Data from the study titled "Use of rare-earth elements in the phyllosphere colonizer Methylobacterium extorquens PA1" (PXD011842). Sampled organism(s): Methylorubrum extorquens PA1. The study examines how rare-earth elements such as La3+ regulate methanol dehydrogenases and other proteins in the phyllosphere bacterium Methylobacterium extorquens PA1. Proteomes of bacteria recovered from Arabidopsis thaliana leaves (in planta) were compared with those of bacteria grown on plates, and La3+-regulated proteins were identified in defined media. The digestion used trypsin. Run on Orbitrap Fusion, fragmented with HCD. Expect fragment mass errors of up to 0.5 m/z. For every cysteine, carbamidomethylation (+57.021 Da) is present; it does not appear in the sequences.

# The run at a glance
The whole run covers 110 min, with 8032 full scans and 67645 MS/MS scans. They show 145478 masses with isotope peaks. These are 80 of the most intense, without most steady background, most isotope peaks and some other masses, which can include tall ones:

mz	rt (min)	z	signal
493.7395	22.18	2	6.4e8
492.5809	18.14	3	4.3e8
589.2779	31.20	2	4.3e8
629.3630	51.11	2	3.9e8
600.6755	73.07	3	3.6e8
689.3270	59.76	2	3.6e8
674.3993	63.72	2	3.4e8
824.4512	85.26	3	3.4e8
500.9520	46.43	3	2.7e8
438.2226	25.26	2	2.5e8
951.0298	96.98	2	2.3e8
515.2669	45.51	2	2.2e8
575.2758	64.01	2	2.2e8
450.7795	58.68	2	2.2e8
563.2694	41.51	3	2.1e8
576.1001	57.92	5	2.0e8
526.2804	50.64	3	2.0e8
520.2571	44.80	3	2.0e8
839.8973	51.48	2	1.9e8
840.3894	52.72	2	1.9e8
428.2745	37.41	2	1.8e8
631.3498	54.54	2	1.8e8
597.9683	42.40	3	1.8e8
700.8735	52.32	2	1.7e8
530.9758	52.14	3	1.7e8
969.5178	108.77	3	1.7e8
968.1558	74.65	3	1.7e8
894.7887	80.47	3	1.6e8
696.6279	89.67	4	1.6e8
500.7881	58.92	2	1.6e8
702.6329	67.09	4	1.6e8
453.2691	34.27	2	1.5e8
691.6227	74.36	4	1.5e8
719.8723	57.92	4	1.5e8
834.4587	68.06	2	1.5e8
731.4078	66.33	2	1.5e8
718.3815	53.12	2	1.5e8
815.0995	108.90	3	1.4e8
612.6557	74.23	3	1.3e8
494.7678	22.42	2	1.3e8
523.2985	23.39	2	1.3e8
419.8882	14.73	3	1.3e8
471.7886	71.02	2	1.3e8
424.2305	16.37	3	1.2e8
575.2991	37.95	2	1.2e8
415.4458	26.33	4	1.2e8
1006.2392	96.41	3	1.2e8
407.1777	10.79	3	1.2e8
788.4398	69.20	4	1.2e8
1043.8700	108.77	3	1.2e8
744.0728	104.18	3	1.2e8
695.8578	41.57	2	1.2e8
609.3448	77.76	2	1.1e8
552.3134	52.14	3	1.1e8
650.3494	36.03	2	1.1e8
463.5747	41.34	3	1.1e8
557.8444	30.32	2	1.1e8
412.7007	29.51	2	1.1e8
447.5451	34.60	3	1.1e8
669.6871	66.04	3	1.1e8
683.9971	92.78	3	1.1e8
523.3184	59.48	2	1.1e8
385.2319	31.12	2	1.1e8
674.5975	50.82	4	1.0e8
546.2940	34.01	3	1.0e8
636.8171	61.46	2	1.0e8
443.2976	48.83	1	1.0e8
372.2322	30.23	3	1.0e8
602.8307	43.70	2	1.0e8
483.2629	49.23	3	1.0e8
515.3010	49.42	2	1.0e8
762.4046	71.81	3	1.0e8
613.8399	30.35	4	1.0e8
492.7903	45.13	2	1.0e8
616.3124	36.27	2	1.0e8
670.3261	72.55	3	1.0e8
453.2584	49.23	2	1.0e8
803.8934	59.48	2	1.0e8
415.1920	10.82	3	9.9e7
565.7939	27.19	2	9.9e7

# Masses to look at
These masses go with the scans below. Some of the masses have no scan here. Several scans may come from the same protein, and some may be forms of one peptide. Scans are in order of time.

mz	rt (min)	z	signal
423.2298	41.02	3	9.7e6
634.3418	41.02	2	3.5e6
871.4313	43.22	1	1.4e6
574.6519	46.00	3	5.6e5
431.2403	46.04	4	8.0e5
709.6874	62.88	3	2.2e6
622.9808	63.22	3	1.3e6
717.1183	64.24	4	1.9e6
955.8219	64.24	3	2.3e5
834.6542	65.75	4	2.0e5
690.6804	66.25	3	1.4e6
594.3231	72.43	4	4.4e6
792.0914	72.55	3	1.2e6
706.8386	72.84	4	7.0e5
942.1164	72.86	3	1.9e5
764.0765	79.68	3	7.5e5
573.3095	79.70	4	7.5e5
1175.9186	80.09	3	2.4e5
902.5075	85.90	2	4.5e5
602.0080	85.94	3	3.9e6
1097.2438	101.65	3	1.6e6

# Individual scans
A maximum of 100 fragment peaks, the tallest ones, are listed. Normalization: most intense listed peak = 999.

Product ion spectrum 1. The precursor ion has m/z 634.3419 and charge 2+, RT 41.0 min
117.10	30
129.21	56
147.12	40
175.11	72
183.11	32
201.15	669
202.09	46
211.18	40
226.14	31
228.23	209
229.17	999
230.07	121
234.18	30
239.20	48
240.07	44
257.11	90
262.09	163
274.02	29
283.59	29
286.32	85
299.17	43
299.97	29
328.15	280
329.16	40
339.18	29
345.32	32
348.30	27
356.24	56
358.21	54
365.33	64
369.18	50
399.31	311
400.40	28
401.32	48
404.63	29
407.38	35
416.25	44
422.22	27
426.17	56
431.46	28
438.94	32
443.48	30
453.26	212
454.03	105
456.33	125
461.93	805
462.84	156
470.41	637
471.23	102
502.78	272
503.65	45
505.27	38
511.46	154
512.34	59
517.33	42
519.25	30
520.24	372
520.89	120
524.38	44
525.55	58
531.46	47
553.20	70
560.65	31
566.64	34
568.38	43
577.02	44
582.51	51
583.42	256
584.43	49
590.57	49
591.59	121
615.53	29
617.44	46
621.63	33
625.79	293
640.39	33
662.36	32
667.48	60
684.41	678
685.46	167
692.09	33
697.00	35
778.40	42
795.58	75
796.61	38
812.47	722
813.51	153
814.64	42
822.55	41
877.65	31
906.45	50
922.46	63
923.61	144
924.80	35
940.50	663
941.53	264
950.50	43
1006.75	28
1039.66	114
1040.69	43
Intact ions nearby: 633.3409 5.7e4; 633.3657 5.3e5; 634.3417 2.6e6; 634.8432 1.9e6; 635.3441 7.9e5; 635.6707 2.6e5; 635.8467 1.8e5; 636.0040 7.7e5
Annotated peaks: 175.11 y1, 201.15 a2, 211.18 b2-H2O, 229.17 b2, 262.09 y2, 328.15 b3, 399.31 y3, 400.40 y3 isotope, 453.26 y4-NH3, 456.33 b4, 461.93 y8-H2O(2+), 470.41 y4, 471.23 y4 isotope, 511.46 y9-H2O(2+), 520.24 y9(2+), 583.42 y5, 684.41 y6, 812.47 y7, 813.51 y7 isotope, 923.61 y8-NH3, 924.80 y8-NH3 isotope, 940.50 y8, 941.53 y8 isotope, 1039.66 y9, 1040.69 y9 isotope
Assignment: DLVQQTLAHSR - 99%

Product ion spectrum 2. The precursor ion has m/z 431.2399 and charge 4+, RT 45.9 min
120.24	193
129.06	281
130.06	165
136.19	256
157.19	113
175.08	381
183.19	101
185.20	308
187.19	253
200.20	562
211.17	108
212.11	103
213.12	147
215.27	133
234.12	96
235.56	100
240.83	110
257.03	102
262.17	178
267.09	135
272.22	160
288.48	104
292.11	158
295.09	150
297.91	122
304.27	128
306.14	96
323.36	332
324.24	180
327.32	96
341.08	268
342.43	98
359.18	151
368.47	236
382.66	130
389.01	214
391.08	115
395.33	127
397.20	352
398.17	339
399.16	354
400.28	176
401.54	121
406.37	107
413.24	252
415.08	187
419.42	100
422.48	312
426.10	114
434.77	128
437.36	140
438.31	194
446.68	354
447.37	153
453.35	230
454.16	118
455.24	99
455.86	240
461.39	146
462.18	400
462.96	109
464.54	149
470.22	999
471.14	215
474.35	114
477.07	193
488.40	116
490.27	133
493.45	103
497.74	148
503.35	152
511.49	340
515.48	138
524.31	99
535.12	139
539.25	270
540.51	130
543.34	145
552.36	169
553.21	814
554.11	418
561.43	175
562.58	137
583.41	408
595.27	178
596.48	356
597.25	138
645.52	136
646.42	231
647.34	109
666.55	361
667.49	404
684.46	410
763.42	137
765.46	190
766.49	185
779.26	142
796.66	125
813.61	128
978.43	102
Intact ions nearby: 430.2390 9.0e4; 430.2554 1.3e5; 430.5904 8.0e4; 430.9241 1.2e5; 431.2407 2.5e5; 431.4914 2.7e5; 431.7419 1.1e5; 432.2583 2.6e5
Relative to scan 1, this peptide measures about 454.26 Da heavier. Recurring here: scan 1's y1, y2, y3, y4, y5 and y6.
Annotated peaks: 175.08 y1, 200.20 b2, 262.17 y2, 399.16 y3, 455.86 b8(2+), 470.22 y4, 471.14 y4 isotope, 583.41 y5, 684.46 y6
Assignment: QAVRDLVQQTLAHSR - 99%

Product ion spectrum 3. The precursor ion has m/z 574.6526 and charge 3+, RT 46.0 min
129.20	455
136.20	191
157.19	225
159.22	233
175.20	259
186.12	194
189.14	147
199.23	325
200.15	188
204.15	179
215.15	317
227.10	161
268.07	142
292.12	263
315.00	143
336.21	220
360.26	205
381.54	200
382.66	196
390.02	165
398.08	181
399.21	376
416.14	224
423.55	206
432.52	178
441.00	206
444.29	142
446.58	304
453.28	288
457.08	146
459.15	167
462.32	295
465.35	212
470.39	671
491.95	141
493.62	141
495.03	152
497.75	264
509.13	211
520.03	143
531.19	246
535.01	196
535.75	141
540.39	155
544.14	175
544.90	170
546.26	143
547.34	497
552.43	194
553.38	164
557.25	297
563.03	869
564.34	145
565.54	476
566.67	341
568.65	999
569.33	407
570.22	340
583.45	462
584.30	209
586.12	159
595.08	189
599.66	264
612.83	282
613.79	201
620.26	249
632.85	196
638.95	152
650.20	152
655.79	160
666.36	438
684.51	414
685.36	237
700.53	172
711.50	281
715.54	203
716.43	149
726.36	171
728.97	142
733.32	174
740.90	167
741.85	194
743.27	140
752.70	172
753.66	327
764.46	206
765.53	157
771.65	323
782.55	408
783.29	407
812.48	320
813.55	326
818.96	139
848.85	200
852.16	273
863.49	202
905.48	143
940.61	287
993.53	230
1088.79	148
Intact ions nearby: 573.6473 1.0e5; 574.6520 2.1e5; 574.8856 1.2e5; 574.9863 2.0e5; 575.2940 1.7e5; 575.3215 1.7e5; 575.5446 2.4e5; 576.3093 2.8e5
Same neutral mass as scan 2, in a different charge state and at about the same time. Recurring here: that scan's y1, y3, y4, y5 and y6.
Annotated peaks: 157.19 y1-H2O, 175.20 y1, 399.21 y3, 453.28 y4-NH3, 470.39 y4, 520.03 b9(2+), 583.45 y5, 584.30 y5 isotope, 684.51 y6, 685.36 y6 isotope, 782.55 b7, 812.48 y7, 940.61 y8
Assignment: QAVRDLVQQTLAHSR - 99%

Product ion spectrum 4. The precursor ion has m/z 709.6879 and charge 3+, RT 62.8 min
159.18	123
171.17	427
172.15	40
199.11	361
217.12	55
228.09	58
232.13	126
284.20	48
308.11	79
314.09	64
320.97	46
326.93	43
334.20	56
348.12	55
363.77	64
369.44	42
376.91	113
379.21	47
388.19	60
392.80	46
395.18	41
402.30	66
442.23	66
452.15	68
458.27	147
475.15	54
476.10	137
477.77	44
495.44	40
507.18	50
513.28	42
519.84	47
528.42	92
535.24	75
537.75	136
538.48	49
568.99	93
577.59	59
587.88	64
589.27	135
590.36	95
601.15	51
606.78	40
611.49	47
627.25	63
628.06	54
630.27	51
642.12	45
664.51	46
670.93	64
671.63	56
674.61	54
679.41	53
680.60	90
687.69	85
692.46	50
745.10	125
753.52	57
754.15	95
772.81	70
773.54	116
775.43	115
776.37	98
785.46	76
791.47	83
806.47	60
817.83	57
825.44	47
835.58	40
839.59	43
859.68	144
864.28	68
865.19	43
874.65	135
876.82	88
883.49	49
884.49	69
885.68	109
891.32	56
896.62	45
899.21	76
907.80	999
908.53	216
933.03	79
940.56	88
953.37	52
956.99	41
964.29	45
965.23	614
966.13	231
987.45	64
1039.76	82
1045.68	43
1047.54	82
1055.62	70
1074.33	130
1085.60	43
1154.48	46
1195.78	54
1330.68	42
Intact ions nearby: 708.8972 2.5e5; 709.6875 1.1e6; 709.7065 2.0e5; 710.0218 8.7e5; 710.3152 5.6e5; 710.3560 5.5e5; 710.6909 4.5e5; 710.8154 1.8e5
Annotated peaks: 159.18 Imm-W, 171.17 a2, 199.11 b2, 232.13 y2, 314.09 b3, 458.27 y4-H2O, 476.10 y4, 589.27 y5, 627.25 b13(2+), 775.43 y6, 907.80 y17(2+), 965.23 y18(2+)
Assignment: VVDPTAGRDAVGDVWIEDGR - 99%

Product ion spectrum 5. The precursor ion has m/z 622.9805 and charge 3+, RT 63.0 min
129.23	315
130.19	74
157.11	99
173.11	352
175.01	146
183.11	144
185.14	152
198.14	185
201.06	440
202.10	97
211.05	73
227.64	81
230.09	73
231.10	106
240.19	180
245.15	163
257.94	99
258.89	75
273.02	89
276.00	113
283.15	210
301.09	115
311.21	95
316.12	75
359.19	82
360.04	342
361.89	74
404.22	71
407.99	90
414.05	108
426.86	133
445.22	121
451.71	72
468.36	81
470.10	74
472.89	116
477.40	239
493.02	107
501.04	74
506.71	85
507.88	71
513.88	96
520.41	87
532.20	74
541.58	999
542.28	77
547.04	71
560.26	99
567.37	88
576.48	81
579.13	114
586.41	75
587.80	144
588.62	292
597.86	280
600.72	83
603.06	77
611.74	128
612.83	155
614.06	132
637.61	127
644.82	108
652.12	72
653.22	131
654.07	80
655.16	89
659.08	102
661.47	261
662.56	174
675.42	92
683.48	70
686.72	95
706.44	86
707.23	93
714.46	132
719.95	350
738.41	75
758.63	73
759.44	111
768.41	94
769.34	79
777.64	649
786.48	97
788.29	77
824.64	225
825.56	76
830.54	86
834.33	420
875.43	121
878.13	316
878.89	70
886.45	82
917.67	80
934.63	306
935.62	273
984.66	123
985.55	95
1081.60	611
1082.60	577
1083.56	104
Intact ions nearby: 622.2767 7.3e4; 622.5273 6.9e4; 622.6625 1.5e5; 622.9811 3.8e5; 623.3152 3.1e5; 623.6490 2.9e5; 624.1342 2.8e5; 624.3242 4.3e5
Annotated peaks: 129.23 y1-H2O, 173.11 a2, 183.11 b2-H2O, 201.06 b2, 404.22 y3, 493.02 y8(2+), 541.58 y9(2+), 586.41 y5-H2O, 597.86 y10(2+), 661.47 y6, 719.95 y12(2+), 768.41 b7-H2O or y13-H2O(2+), 777.64 y13(2+), 786.48 b7, 824.64 y7, 825.56 y7 isotope, 834.33 y14(2+), 984.66 y8, 985.55 y8 isotope, 1081.60 y9
Assignment: LSLDDEIPCYGLSTRK - 99%

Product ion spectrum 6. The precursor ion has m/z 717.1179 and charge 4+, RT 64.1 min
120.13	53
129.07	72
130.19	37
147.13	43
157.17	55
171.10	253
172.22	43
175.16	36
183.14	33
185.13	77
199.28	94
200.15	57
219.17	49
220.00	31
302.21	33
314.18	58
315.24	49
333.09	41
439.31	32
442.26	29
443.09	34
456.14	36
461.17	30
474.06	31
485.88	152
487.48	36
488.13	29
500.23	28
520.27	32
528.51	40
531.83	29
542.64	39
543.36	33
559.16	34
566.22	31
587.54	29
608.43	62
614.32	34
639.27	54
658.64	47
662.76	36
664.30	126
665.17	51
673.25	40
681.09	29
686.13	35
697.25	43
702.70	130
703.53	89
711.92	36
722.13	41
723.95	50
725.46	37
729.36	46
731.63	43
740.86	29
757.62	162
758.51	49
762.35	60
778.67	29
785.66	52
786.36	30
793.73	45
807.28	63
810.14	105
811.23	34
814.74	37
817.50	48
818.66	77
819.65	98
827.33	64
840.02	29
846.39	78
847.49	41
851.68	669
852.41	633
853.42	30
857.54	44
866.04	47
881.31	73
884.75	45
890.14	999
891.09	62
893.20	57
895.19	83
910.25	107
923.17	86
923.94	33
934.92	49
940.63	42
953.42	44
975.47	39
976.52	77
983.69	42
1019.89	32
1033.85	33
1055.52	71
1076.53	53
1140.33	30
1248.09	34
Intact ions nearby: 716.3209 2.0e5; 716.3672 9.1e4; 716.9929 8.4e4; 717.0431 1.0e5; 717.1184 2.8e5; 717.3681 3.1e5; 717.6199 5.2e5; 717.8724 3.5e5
Annotated peaks: 171.10 a2, 175.16 y1, 199.28 b2, 314.18 b3, 485.88 y9(2+), 664.30 y12(2+), 757.62 y13(2+) or y7, 851.68 y24(3+), 890.14 y25(3+), 923.17 y26(3+)
Assignment: VVDPTAGRDAVGDVWIEDGRVVAPSER - 99%

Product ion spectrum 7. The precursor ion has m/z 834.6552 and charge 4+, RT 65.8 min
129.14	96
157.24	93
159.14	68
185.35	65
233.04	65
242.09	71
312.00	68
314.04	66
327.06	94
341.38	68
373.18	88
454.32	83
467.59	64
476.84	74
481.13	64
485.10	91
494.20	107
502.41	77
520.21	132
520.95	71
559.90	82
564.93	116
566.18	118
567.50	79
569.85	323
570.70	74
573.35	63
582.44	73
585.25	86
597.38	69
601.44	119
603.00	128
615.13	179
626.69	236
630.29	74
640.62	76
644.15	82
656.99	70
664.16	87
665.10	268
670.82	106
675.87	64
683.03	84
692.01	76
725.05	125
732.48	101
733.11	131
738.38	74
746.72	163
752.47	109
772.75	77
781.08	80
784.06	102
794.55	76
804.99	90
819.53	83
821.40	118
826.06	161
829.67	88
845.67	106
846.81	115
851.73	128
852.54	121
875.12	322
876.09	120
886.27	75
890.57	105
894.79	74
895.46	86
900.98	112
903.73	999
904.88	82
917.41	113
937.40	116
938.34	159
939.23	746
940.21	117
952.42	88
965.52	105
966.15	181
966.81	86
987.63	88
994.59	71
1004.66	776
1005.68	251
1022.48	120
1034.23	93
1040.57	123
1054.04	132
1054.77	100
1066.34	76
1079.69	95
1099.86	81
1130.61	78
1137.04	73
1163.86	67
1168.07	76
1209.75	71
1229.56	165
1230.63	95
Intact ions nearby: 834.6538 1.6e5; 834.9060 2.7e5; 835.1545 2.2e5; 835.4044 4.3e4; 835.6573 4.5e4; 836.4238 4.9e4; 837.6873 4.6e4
Annotated peaks: 502.41 y10(2+), 564.93 y16(3+), 573.35 y5-H2O, 683.03 y13(2+), 732.48 y14(2+), 819.53 y8, 846.81 y16(2+), 875.12 y17(2+), 890.57 y9, 895.46 b9-H2O, 903.73 y18(2+), 939.23 y19(2+), 952.42 b10-H2O, 1004.66 y20(2+), 1054.04 y21(2+), 1130.61 b11, 1209.75 y12-H2O, 1229.56 b12, 1230.63 b12 isotope
Assignment: APDQTIDATGCVVMAGGVEVHSHIAGGNVVMSR - 90%

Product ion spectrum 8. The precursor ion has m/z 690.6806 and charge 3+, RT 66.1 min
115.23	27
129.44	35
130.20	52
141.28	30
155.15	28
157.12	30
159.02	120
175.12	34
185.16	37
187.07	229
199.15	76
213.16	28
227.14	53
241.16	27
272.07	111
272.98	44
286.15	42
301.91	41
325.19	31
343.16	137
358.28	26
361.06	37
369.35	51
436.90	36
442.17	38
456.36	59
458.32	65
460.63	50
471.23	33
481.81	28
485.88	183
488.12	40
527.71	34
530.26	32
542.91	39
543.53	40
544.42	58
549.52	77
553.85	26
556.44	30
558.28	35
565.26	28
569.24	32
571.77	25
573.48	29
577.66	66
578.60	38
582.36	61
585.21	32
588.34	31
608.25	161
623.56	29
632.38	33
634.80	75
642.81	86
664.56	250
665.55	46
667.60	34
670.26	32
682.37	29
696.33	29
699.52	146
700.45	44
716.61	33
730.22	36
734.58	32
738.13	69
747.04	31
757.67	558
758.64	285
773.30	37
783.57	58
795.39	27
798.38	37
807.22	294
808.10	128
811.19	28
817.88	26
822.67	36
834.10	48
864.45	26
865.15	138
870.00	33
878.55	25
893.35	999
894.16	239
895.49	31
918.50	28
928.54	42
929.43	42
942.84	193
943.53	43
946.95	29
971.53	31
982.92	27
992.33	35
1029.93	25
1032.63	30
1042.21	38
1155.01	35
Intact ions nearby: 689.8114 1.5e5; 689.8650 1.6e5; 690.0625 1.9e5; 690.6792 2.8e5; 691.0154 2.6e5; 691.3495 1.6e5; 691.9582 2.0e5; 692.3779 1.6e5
Compared with scan 6, the neutral mass is about 795.42 Da lighter. The peaks in common include that scan's y1, y9(2+) and y12(2+).
Annotated peaks: 159.02 Imm-W, 175.12 y1, 187.07 b2, 343.16 b4, 458.32 b5, 485.88 y9(2+), 608.25 y11(2+), 664.56 y12(2+), 757.67 y13(2+) or y7, 807.22 y14(2+), 893.35 y16(2+), 942.84 y17(2+)
Assignment: DAVGDVWIEDGRVVAPSER - 99%

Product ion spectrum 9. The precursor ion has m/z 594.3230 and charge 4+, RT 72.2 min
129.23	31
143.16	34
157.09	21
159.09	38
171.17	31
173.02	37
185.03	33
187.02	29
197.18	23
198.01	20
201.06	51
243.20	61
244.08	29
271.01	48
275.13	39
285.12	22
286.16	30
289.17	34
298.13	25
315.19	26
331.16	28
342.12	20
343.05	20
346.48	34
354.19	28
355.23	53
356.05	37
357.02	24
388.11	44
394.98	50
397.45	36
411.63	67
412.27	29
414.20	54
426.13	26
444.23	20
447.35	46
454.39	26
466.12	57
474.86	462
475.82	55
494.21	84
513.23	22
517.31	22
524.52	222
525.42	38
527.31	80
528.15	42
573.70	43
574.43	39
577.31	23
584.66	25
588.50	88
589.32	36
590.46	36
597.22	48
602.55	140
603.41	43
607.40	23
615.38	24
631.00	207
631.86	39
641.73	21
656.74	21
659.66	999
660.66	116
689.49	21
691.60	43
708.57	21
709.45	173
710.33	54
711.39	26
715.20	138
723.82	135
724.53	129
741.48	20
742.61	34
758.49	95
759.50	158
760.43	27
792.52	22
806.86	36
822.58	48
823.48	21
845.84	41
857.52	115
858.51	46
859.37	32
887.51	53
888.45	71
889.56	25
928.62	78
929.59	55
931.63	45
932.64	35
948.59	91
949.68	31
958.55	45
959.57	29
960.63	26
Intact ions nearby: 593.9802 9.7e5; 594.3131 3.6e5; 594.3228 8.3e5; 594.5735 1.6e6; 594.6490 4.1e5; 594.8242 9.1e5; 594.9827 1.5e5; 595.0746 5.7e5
Annotated peaks: 159.09 Imm-W, 315.19 b2, 474.86 y7(2+), 524.52 y8(2+), 527.31 b4, 602.55 y10(2+), 631.00 y11(2+), 659.66 y12(2+), 715.20 y13-H2O(2+), 723.82 y13(2+), 742.61 b7, 759.50 y14(2+), 857.52 b8, 858.51 b8 isotope, 928.62 b9, 929.59 b9 isotope, 948.59 y7, 949.68 y7 isotope
Assignment: KWVISAGDAEGGGVVPFLYRPR - 99%

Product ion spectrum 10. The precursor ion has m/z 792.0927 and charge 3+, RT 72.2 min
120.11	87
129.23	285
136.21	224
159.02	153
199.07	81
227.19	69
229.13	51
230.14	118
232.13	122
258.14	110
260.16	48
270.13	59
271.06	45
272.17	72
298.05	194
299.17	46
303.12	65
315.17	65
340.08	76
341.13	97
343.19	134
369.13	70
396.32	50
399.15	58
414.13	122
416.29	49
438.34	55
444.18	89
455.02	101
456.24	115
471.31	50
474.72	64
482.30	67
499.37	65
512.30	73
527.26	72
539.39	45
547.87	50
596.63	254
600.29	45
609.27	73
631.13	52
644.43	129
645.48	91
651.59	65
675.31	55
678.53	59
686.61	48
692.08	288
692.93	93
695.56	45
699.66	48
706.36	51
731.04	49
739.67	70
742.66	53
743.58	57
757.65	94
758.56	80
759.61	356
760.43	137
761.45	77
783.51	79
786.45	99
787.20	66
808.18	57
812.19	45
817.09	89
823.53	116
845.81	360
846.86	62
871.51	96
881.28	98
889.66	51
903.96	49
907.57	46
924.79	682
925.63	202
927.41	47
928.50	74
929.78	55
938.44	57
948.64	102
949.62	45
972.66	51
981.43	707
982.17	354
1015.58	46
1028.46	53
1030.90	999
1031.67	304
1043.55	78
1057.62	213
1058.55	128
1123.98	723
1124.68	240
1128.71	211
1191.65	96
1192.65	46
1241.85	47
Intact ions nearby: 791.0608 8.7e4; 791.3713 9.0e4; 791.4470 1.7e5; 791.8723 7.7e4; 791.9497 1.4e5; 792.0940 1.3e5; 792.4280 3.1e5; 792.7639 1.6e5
The same neutral mass as scan 9, at another charge and at about the same time. Recurring here: that scan's b2, b4, b9, y7 and y14(2+).
Annotated peaks: 120.11 Imm-F, 136.21 Imm-Y, 159.02 Imm-W, 272.17 y2, 315.17 b2, 343.19 b6(2+), 396.32 b3-H2O, 414.13 b3, 527.26 b4, 759.61 y14(2+), 786.45 precursor-H2O(3+), 817.09 y15(2+), 845.81 y16(2+), 881.28 y17(2+), 924.79 y18(2+), 928.50 b9, 948.64 y7, 949.62 y7 isotope, 981.43 y19(2+), 1030.90 y20(2+), 1057.62 b10, 1058.55 b10 isotope, 1123.98 y21(2+), 1128.71 y9-H2O
Assignment: KWVISAGDAEGGGVVPFLYRPR - 99%

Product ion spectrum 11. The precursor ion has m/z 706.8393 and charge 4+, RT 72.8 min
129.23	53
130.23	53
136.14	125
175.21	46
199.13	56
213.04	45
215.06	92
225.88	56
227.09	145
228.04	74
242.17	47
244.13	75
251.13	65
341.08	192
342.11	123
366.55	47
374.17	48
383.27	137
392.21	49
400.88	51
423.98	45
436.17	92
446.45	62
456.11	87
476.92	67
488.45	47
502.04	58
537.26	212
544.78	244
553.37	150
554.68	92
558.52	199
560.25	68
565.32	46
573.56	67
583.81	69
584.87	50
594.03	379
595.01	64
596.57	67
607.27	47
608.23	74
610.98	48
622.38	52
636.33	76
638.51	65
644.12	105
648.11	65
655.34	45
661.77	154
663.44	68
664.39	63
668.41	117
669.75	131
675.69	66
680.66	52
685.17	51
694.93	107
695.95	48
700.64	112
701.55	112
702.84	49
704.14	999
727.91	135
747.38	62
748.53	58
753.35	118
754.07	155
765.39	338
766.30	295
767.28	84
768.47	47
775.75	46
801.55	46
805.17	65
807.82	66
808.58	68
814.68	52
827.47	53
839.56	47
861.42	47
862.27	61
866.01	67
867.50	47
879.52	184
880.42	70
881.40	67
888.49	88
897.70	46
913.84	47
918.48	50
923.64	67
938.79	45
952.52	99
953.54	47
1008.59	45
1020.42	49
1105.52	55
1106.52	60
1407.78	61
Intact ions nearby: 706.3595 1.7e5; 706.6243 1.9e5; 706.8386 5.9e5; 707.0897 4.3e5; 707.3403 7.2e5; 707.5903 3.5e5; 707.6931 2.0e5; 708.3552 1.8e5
Annotated peaks: 136.14 Imm-Y, 175.21 y1, 251.13 b2, 383.27 y7(2+), 436.17 y4, 537.26 y5, 553.37 y10(2+), 558.52 b9(2+), 594.03 b10(2+), 668.41 y6, 694.93 b12-H2O(2+), 704.14 b12(2+), 747.38 y7-H2O, 753.35 b13(2+), 765.39 y7, 861.42 y8-H2O, 879.52 y8, 880.42 y8 isotope, 952.52 b8, 953.54 b8 isotope, 1008.59 y9, 1105.52 y10
Assignment: IHFAHAQFYAYGVVDPENPMTGGFR - 99%

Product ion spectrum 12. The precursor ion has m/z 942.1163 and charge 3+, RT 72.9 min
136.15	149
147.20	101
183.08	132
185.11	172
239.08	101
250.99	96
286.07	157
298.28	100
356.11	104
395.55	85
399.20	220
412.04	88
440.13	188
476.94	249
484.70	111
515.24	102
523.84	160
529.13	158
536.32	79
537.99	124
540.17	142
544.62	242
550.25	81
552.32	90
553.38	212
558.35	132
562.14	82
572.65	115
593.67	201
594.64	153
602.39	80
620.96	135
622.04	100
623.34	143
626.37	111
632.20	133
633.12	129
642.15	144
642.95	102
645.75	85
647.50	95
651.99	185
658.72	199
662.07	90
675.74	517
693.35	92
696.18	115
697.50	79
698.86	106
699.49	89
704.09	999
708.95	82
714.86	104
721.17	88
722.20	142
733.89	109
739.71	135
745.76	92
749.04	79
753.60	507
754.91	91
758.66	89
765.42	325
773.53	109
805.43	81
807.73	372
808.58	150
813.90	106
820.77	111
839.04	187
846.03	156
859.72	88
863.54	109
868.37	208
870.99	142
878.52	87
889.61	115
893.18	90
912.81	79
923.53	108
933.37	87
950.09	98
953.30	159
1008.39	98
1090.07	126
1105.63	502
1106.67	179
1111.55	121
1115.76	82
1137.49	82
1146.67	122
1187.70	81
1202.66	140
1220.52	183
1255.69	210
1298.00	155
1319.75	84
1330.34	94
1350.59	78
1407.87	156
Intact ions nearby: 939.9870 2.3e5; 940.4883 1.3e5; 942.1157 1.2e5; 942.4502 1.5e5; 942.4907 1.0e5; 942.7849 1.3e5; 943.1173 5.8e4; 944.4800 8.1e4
The same neutral mass as scan 11, at another charge and at about the same time. The peaks in common include that scan's b9(2+), b12(2+), b13(2+), y7, y9 and y10.
Annotated peaks: 136.15 Imm-Y, 476.94 b8(2+), 558.35 b9(2+), 675.74 b11(2+), 704.09 b12(2+), 753.60 b13(2+), 765.42 y7, 805.43 b7, 1008.39 y9, 1105.63 y10, 1106.67 y10 isotope, 1115.76 b9, 1220.52 y11, 1319.75 y12
Assignment: IHFAHAQFYAYGVVDPENPMTGGFR - 99%

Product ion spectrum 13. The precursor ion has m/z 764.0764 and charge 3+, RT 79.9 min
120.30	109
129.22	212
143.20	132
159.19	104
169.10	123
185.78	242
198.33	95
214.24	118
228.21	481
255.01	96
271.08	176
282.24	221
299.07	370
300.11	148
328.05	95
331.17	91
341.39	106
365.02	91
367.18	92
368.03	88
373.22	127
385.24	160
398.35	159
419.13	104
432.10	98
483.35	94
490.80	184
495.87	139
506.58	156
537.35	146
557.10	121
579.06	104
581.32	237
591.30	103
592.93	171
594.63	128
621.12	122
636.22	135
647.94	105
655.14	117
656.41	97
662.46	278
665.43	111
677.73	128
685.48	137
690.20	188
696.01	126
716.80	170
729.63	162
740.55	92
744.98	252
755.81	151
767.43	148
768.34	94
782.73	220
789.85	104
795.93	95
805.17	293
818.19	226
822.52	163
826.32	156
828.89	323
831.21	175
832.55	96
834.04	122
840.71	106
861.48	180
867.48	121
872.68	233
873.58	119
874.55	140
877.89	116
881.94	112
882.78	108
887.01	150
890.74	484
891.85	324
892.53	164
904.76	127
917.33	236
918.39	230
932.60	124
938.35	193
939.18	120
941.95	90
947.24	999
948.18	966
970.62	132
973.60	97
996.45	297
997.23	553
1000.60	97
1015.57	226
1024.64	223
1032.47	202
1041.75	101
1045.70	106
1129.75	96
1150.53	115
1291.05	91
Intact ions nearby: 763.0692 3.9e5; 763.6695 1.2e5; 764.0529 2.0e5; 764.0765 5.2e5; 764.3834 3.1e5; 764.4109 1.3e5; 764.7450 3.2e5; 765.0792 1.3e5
Annotated peaks: 228.21 b3, 299.07 b4, 373.22 y4-NH3, 398.35 b5, 690.20 y12(2+), 805.17 y14(2+), 890.74 y16(2+), 947.24 y17(2+), 996.45 y18(2+), 1015.57 y9
Assignment: GGLAVLGNDDHLLQLLRDGEGK - 99%

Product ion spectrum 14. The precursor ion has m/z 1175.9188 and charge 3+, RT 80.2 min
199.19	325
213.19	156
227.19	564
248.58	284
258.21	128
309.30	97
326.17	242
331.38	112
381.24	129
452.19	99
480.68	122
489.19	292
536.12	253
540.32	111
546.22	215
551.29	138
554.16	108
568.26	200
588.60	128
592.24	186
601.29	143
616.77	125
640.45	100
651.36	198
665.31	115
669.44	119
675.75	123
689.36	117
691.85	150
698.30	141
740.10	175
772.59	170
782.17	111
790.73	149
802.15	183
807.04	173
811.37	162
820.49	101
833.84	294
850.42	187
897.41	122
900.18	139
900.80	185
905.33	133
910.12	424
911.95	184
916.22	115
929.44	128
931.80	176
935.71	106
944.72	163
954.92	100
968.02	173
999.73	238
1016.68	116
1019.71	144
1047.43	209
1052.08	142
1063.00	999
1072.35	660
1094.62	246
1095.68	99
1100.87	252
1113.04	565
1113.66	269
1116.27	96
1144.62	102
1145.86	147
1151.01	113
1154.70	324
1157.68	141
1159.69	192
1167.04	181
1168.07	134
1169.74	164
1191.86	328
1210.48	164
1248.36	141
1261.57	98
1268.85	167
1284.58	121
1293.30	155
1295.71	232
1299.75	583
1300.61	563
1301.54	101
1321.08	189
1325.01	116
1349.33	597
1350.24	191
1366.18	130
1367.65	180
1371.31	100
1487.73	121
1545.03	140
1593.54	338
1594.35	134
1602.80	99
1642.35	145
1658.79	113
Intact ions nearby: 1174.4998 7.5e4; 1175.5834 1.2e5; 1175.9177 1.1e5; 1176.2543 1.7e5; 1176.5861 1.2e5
Annotated peaks: 199.19 a2, 227.19 b2, 651.36 y6, 665.31 b6, 910.12 y18(2+), 1063.00 y31(3+), 1094.62 y10, 1095.68 y10 isotope, 1100.87 y32(3+), 1113.04 y22(2+), 1116.27 b21(2+), 1144.62 b22(2+), 1191.86 y24(2+), 1295.71 y13, 1349.33 y27(2+), 1487.73 y29(2+), 1593.54 y31(2+)
Assignment: LLLPDLYVSESAPN(+0.98)GHPFAHAGGSGSWIGANYAR - 50%

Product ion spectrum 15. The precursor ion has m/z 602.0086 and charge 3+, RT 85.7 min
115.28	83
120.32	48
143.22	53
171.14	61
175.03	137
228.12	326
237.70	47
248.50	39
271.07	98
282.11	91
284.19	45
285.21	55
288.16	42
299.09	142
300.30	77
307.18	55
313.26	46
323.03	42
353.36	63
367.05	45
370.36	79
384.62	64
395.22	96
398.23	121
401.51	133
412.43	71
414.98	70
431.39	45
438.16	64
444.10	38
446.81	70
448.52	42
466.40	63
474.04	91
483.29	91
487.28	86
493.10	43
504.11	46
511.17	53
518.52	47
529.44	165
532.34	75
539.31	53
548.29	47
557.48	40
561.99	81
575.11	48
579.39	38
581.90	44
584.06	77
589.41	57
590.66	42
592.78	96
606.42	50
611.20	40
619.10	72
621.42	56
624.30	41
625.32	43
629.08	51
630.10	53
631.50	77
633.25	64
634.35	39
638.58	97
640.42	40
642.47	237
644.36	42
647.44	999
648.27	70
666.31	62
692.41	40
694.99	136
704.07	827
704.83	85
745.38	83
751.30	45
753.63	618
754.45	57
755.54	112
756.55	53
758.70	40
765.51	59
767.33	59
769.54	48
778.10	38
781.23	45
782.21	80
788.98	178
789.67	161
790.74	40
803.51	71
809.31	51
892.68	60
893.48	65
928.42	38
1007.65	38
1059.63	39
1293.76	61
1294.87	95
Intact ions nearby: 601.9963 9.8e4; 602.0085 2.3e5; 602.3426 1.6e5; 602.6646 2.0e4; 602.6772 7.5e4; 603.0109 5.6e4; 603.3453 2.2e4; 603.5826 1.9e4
Relative to scan 13, the neutral mass is about 486.20 Da lighter. Recurring here: scan 13's b3, b4 and b5. Moved by the same mass, divided by the ion's charge: that scan's y9 to 529.44 (y4 here), y14(2+) to 561.99 (y9(2+) here), y16(2+) to 647.44 (y11(2+) here), y17(2+) to 704.07 (y12(2+) here), y18(2+) to 753.63 (y13(2+) here).
Annotated peaks: 175.03 y1, 228.12 b3, 271.07 y2-NH3 or a4, 288.16 y2, 299.09 b4, 398.23 b5, 401.51 y3, 483.29 a6, 529.44 y4, 561.99 y9(2+), 581.90 b12(2+), 638.58 b13(2+) or y11-H2O(2+), 642.47 y5, 647.44 y11(2+), 694.99 y12-H2O(2+), 704.07 y12(2+), 753.63 y13(2+), 755.54 y6, 756.55 y6 isotope, 788.98 y14(2+), 892.68 y7, 1007.65 y8, 1293.76 y11
Assignment: GGLAVLGNDDHLLQLLR - 99%

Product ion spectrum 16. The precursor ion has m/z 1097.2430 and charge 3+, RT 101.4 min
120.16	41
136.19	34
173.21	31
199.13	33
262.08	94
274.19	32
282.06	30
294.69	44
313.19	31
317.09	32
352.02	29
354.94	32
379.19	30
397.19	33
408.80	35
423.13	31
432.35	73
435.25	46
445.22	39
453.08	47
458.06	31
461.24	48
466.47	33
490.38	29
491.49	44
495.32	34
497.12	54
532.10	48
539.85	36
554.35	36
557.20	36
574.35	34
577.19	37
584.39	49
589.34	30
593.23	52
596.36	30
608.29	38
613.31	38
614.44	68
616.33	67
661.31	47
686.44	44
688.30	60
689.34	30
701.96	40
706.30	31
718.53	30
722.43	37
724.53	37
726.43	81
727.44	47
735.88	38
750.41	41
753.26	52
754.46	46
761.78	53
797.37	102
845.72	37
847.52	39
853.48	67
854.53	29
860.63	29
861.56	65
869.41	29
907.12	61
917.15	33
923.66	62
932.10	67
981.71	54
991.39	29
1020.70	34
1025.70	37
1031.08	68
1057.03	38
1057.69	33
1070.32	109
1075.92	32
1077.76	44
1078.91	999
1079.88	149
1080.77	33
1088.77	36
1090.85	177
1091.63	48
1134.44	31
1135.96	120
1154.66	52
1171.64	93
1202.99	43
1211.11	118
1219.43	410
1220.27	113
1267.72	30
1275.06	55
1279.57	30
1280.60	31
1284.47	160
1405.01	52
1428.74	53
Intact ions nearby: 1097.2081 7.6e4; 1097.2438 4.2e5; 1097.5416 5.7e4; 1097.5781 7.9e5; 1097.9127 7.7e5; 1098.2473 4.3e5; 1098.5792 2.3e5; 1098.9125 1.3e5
Annotated peaks: 136.19 Imm-Y, 352.02 b3, 453.08 b4, 554.35 b5, 613.31 y5, 706.30 b7-H2O, 726.43 y6, 727.44 y6 isotope, 853.48 b8, 854.53 b8 isotope, 981.71 y18(2+), 1025.70 y9, 1078.91 y20(2+), 1134.44 b11, 1154.66 y10, 1219.43 y23(2+), 1267.72 y11
Assignment: MGYTTAVEPALPPSNALATHLELADIPLLDR - 99%

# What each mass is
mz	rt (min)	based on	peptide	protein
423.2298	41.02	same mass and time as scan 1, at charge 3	DLVQQTLAHSR	Formylmethanofuran dehydrogenase subunit A (A0ABF7PFH0)
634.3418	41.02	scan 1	DLVQQTLAHSR	Formylmethanofuran dehydrogenase subunit A (A0ABF7PFH0)
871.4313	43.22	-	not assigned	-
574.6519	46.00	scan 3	QAVRDLVQQTLAHSR	Formylmethanofuran dehydrogenase subunit A (A0ABF7PFH0)
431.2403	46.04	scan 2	QAVRDLVQQTLAHSR	Formylmethanofuran dehydrogenase subunit A (A0ABF7PFH0)
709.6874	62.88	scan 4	VVDPTAGRDAVGDVWIEDGR	Formylmethanofuran dehydrogenase subunit A (A0ABF7PFH0)
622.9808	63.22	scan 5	LSLDDEIPCYGLSTRK	Formylmethanofuran dehydrogenase subunit A (A0ABF7PFH0)
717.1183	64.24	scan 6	VVDPTAGRDAVGDVWIEDGRVVAPSER	Formylmethanofuran dehydrogenase subunit A (A0ABF7PFH0)
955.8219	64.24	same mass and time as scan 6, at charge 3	VVDPTAGRDAVGDVWIEDGRVVAPSER	Formylmethanofuran dehydrogenase subunit A (A0ABF7PFH0)
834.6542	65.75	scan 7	APDQTIDATGCVVMAGGVEVHSHIAGGNVVMSR	Formylmethanofuran dehydrogenase subunit A (A0ABF7PFH0)
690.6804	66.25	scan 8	DAVGDVWIEDGRVVAPSER	Formylmethanofuran dehydrogenase subunit A (A0ABF7PFH0)
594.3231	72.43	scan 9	KWVISAGDAEGGGVVPFLYRPR	Formylmethanofuran dehydrogenase subunit A (A0ABF7PFH0)
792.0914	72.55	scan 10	KWVISAGDAEGGGVVPFLYRPR	Formylmethanofuran dehydrogenase subunit A (A0ABF7PFH0)
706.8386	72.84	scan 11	IHFAHAQFYAYGVVDPENPMTGGFR	Formylmethanofuran dehydrogenase subunit A (A0ABF7PFH0)
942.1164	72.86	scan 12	IHFAHAQFYAYGVVDPENPMTGGFR	Formylmethanofuran dehydrogenase subunit A (A0ABF7PFH0)
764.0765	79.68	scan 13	GGLAVLGNDDHLLQLLRDGEGK	Formylmethanofuran dehydrogenase subunit A (A0ABF7PFH0)
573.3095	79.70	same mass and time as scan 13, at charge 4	GGLAVLGNDDHLLQLLRDGEGK	Formylmethanofuran dehydrogenase subunit A (A0ABF7PFH0)
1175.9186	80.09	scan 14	LLLPDLYVSESAPN(+0.98)GHPFAHAGGSGSWIGANYAR (uncertain)	Formylmethanofuran dehydrogenase subunit A (A0ABF7PFH0), if the peptide is right
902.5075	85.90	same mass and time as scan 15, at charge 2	GGLAVLGNDDHLLQLLR	Formylmethanofuran dehydrogenase subunit A (A0ABF7PFH0)
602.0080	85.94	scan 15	GGLAVLGNDDHLLQLLR	Formylmethanofuran dehydrogenase subunit A (A0ABF7PFH0)
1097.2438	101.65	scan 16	MGYTTAVEPALPPSNALATHLELADIPLLDR	Formylmethanofuran dehydrogenase subunit A (A0ABF7PFH0)

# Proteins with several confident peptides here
- Scans 1, 2, 3, 4, 5, 6, 7, 8, 9, 10, 11, 12, 13, 15 and 16: 12 peptides of Formylmethanofuran dehydrogenase subunit A (Mext_1826, A0ABF7PFH0, Methylorubrum extorquens). These scans cover residues 10-69, 104-171, 193-208, 254-278 and 327-348 of its 548 residues. Scan 14 may belong here too.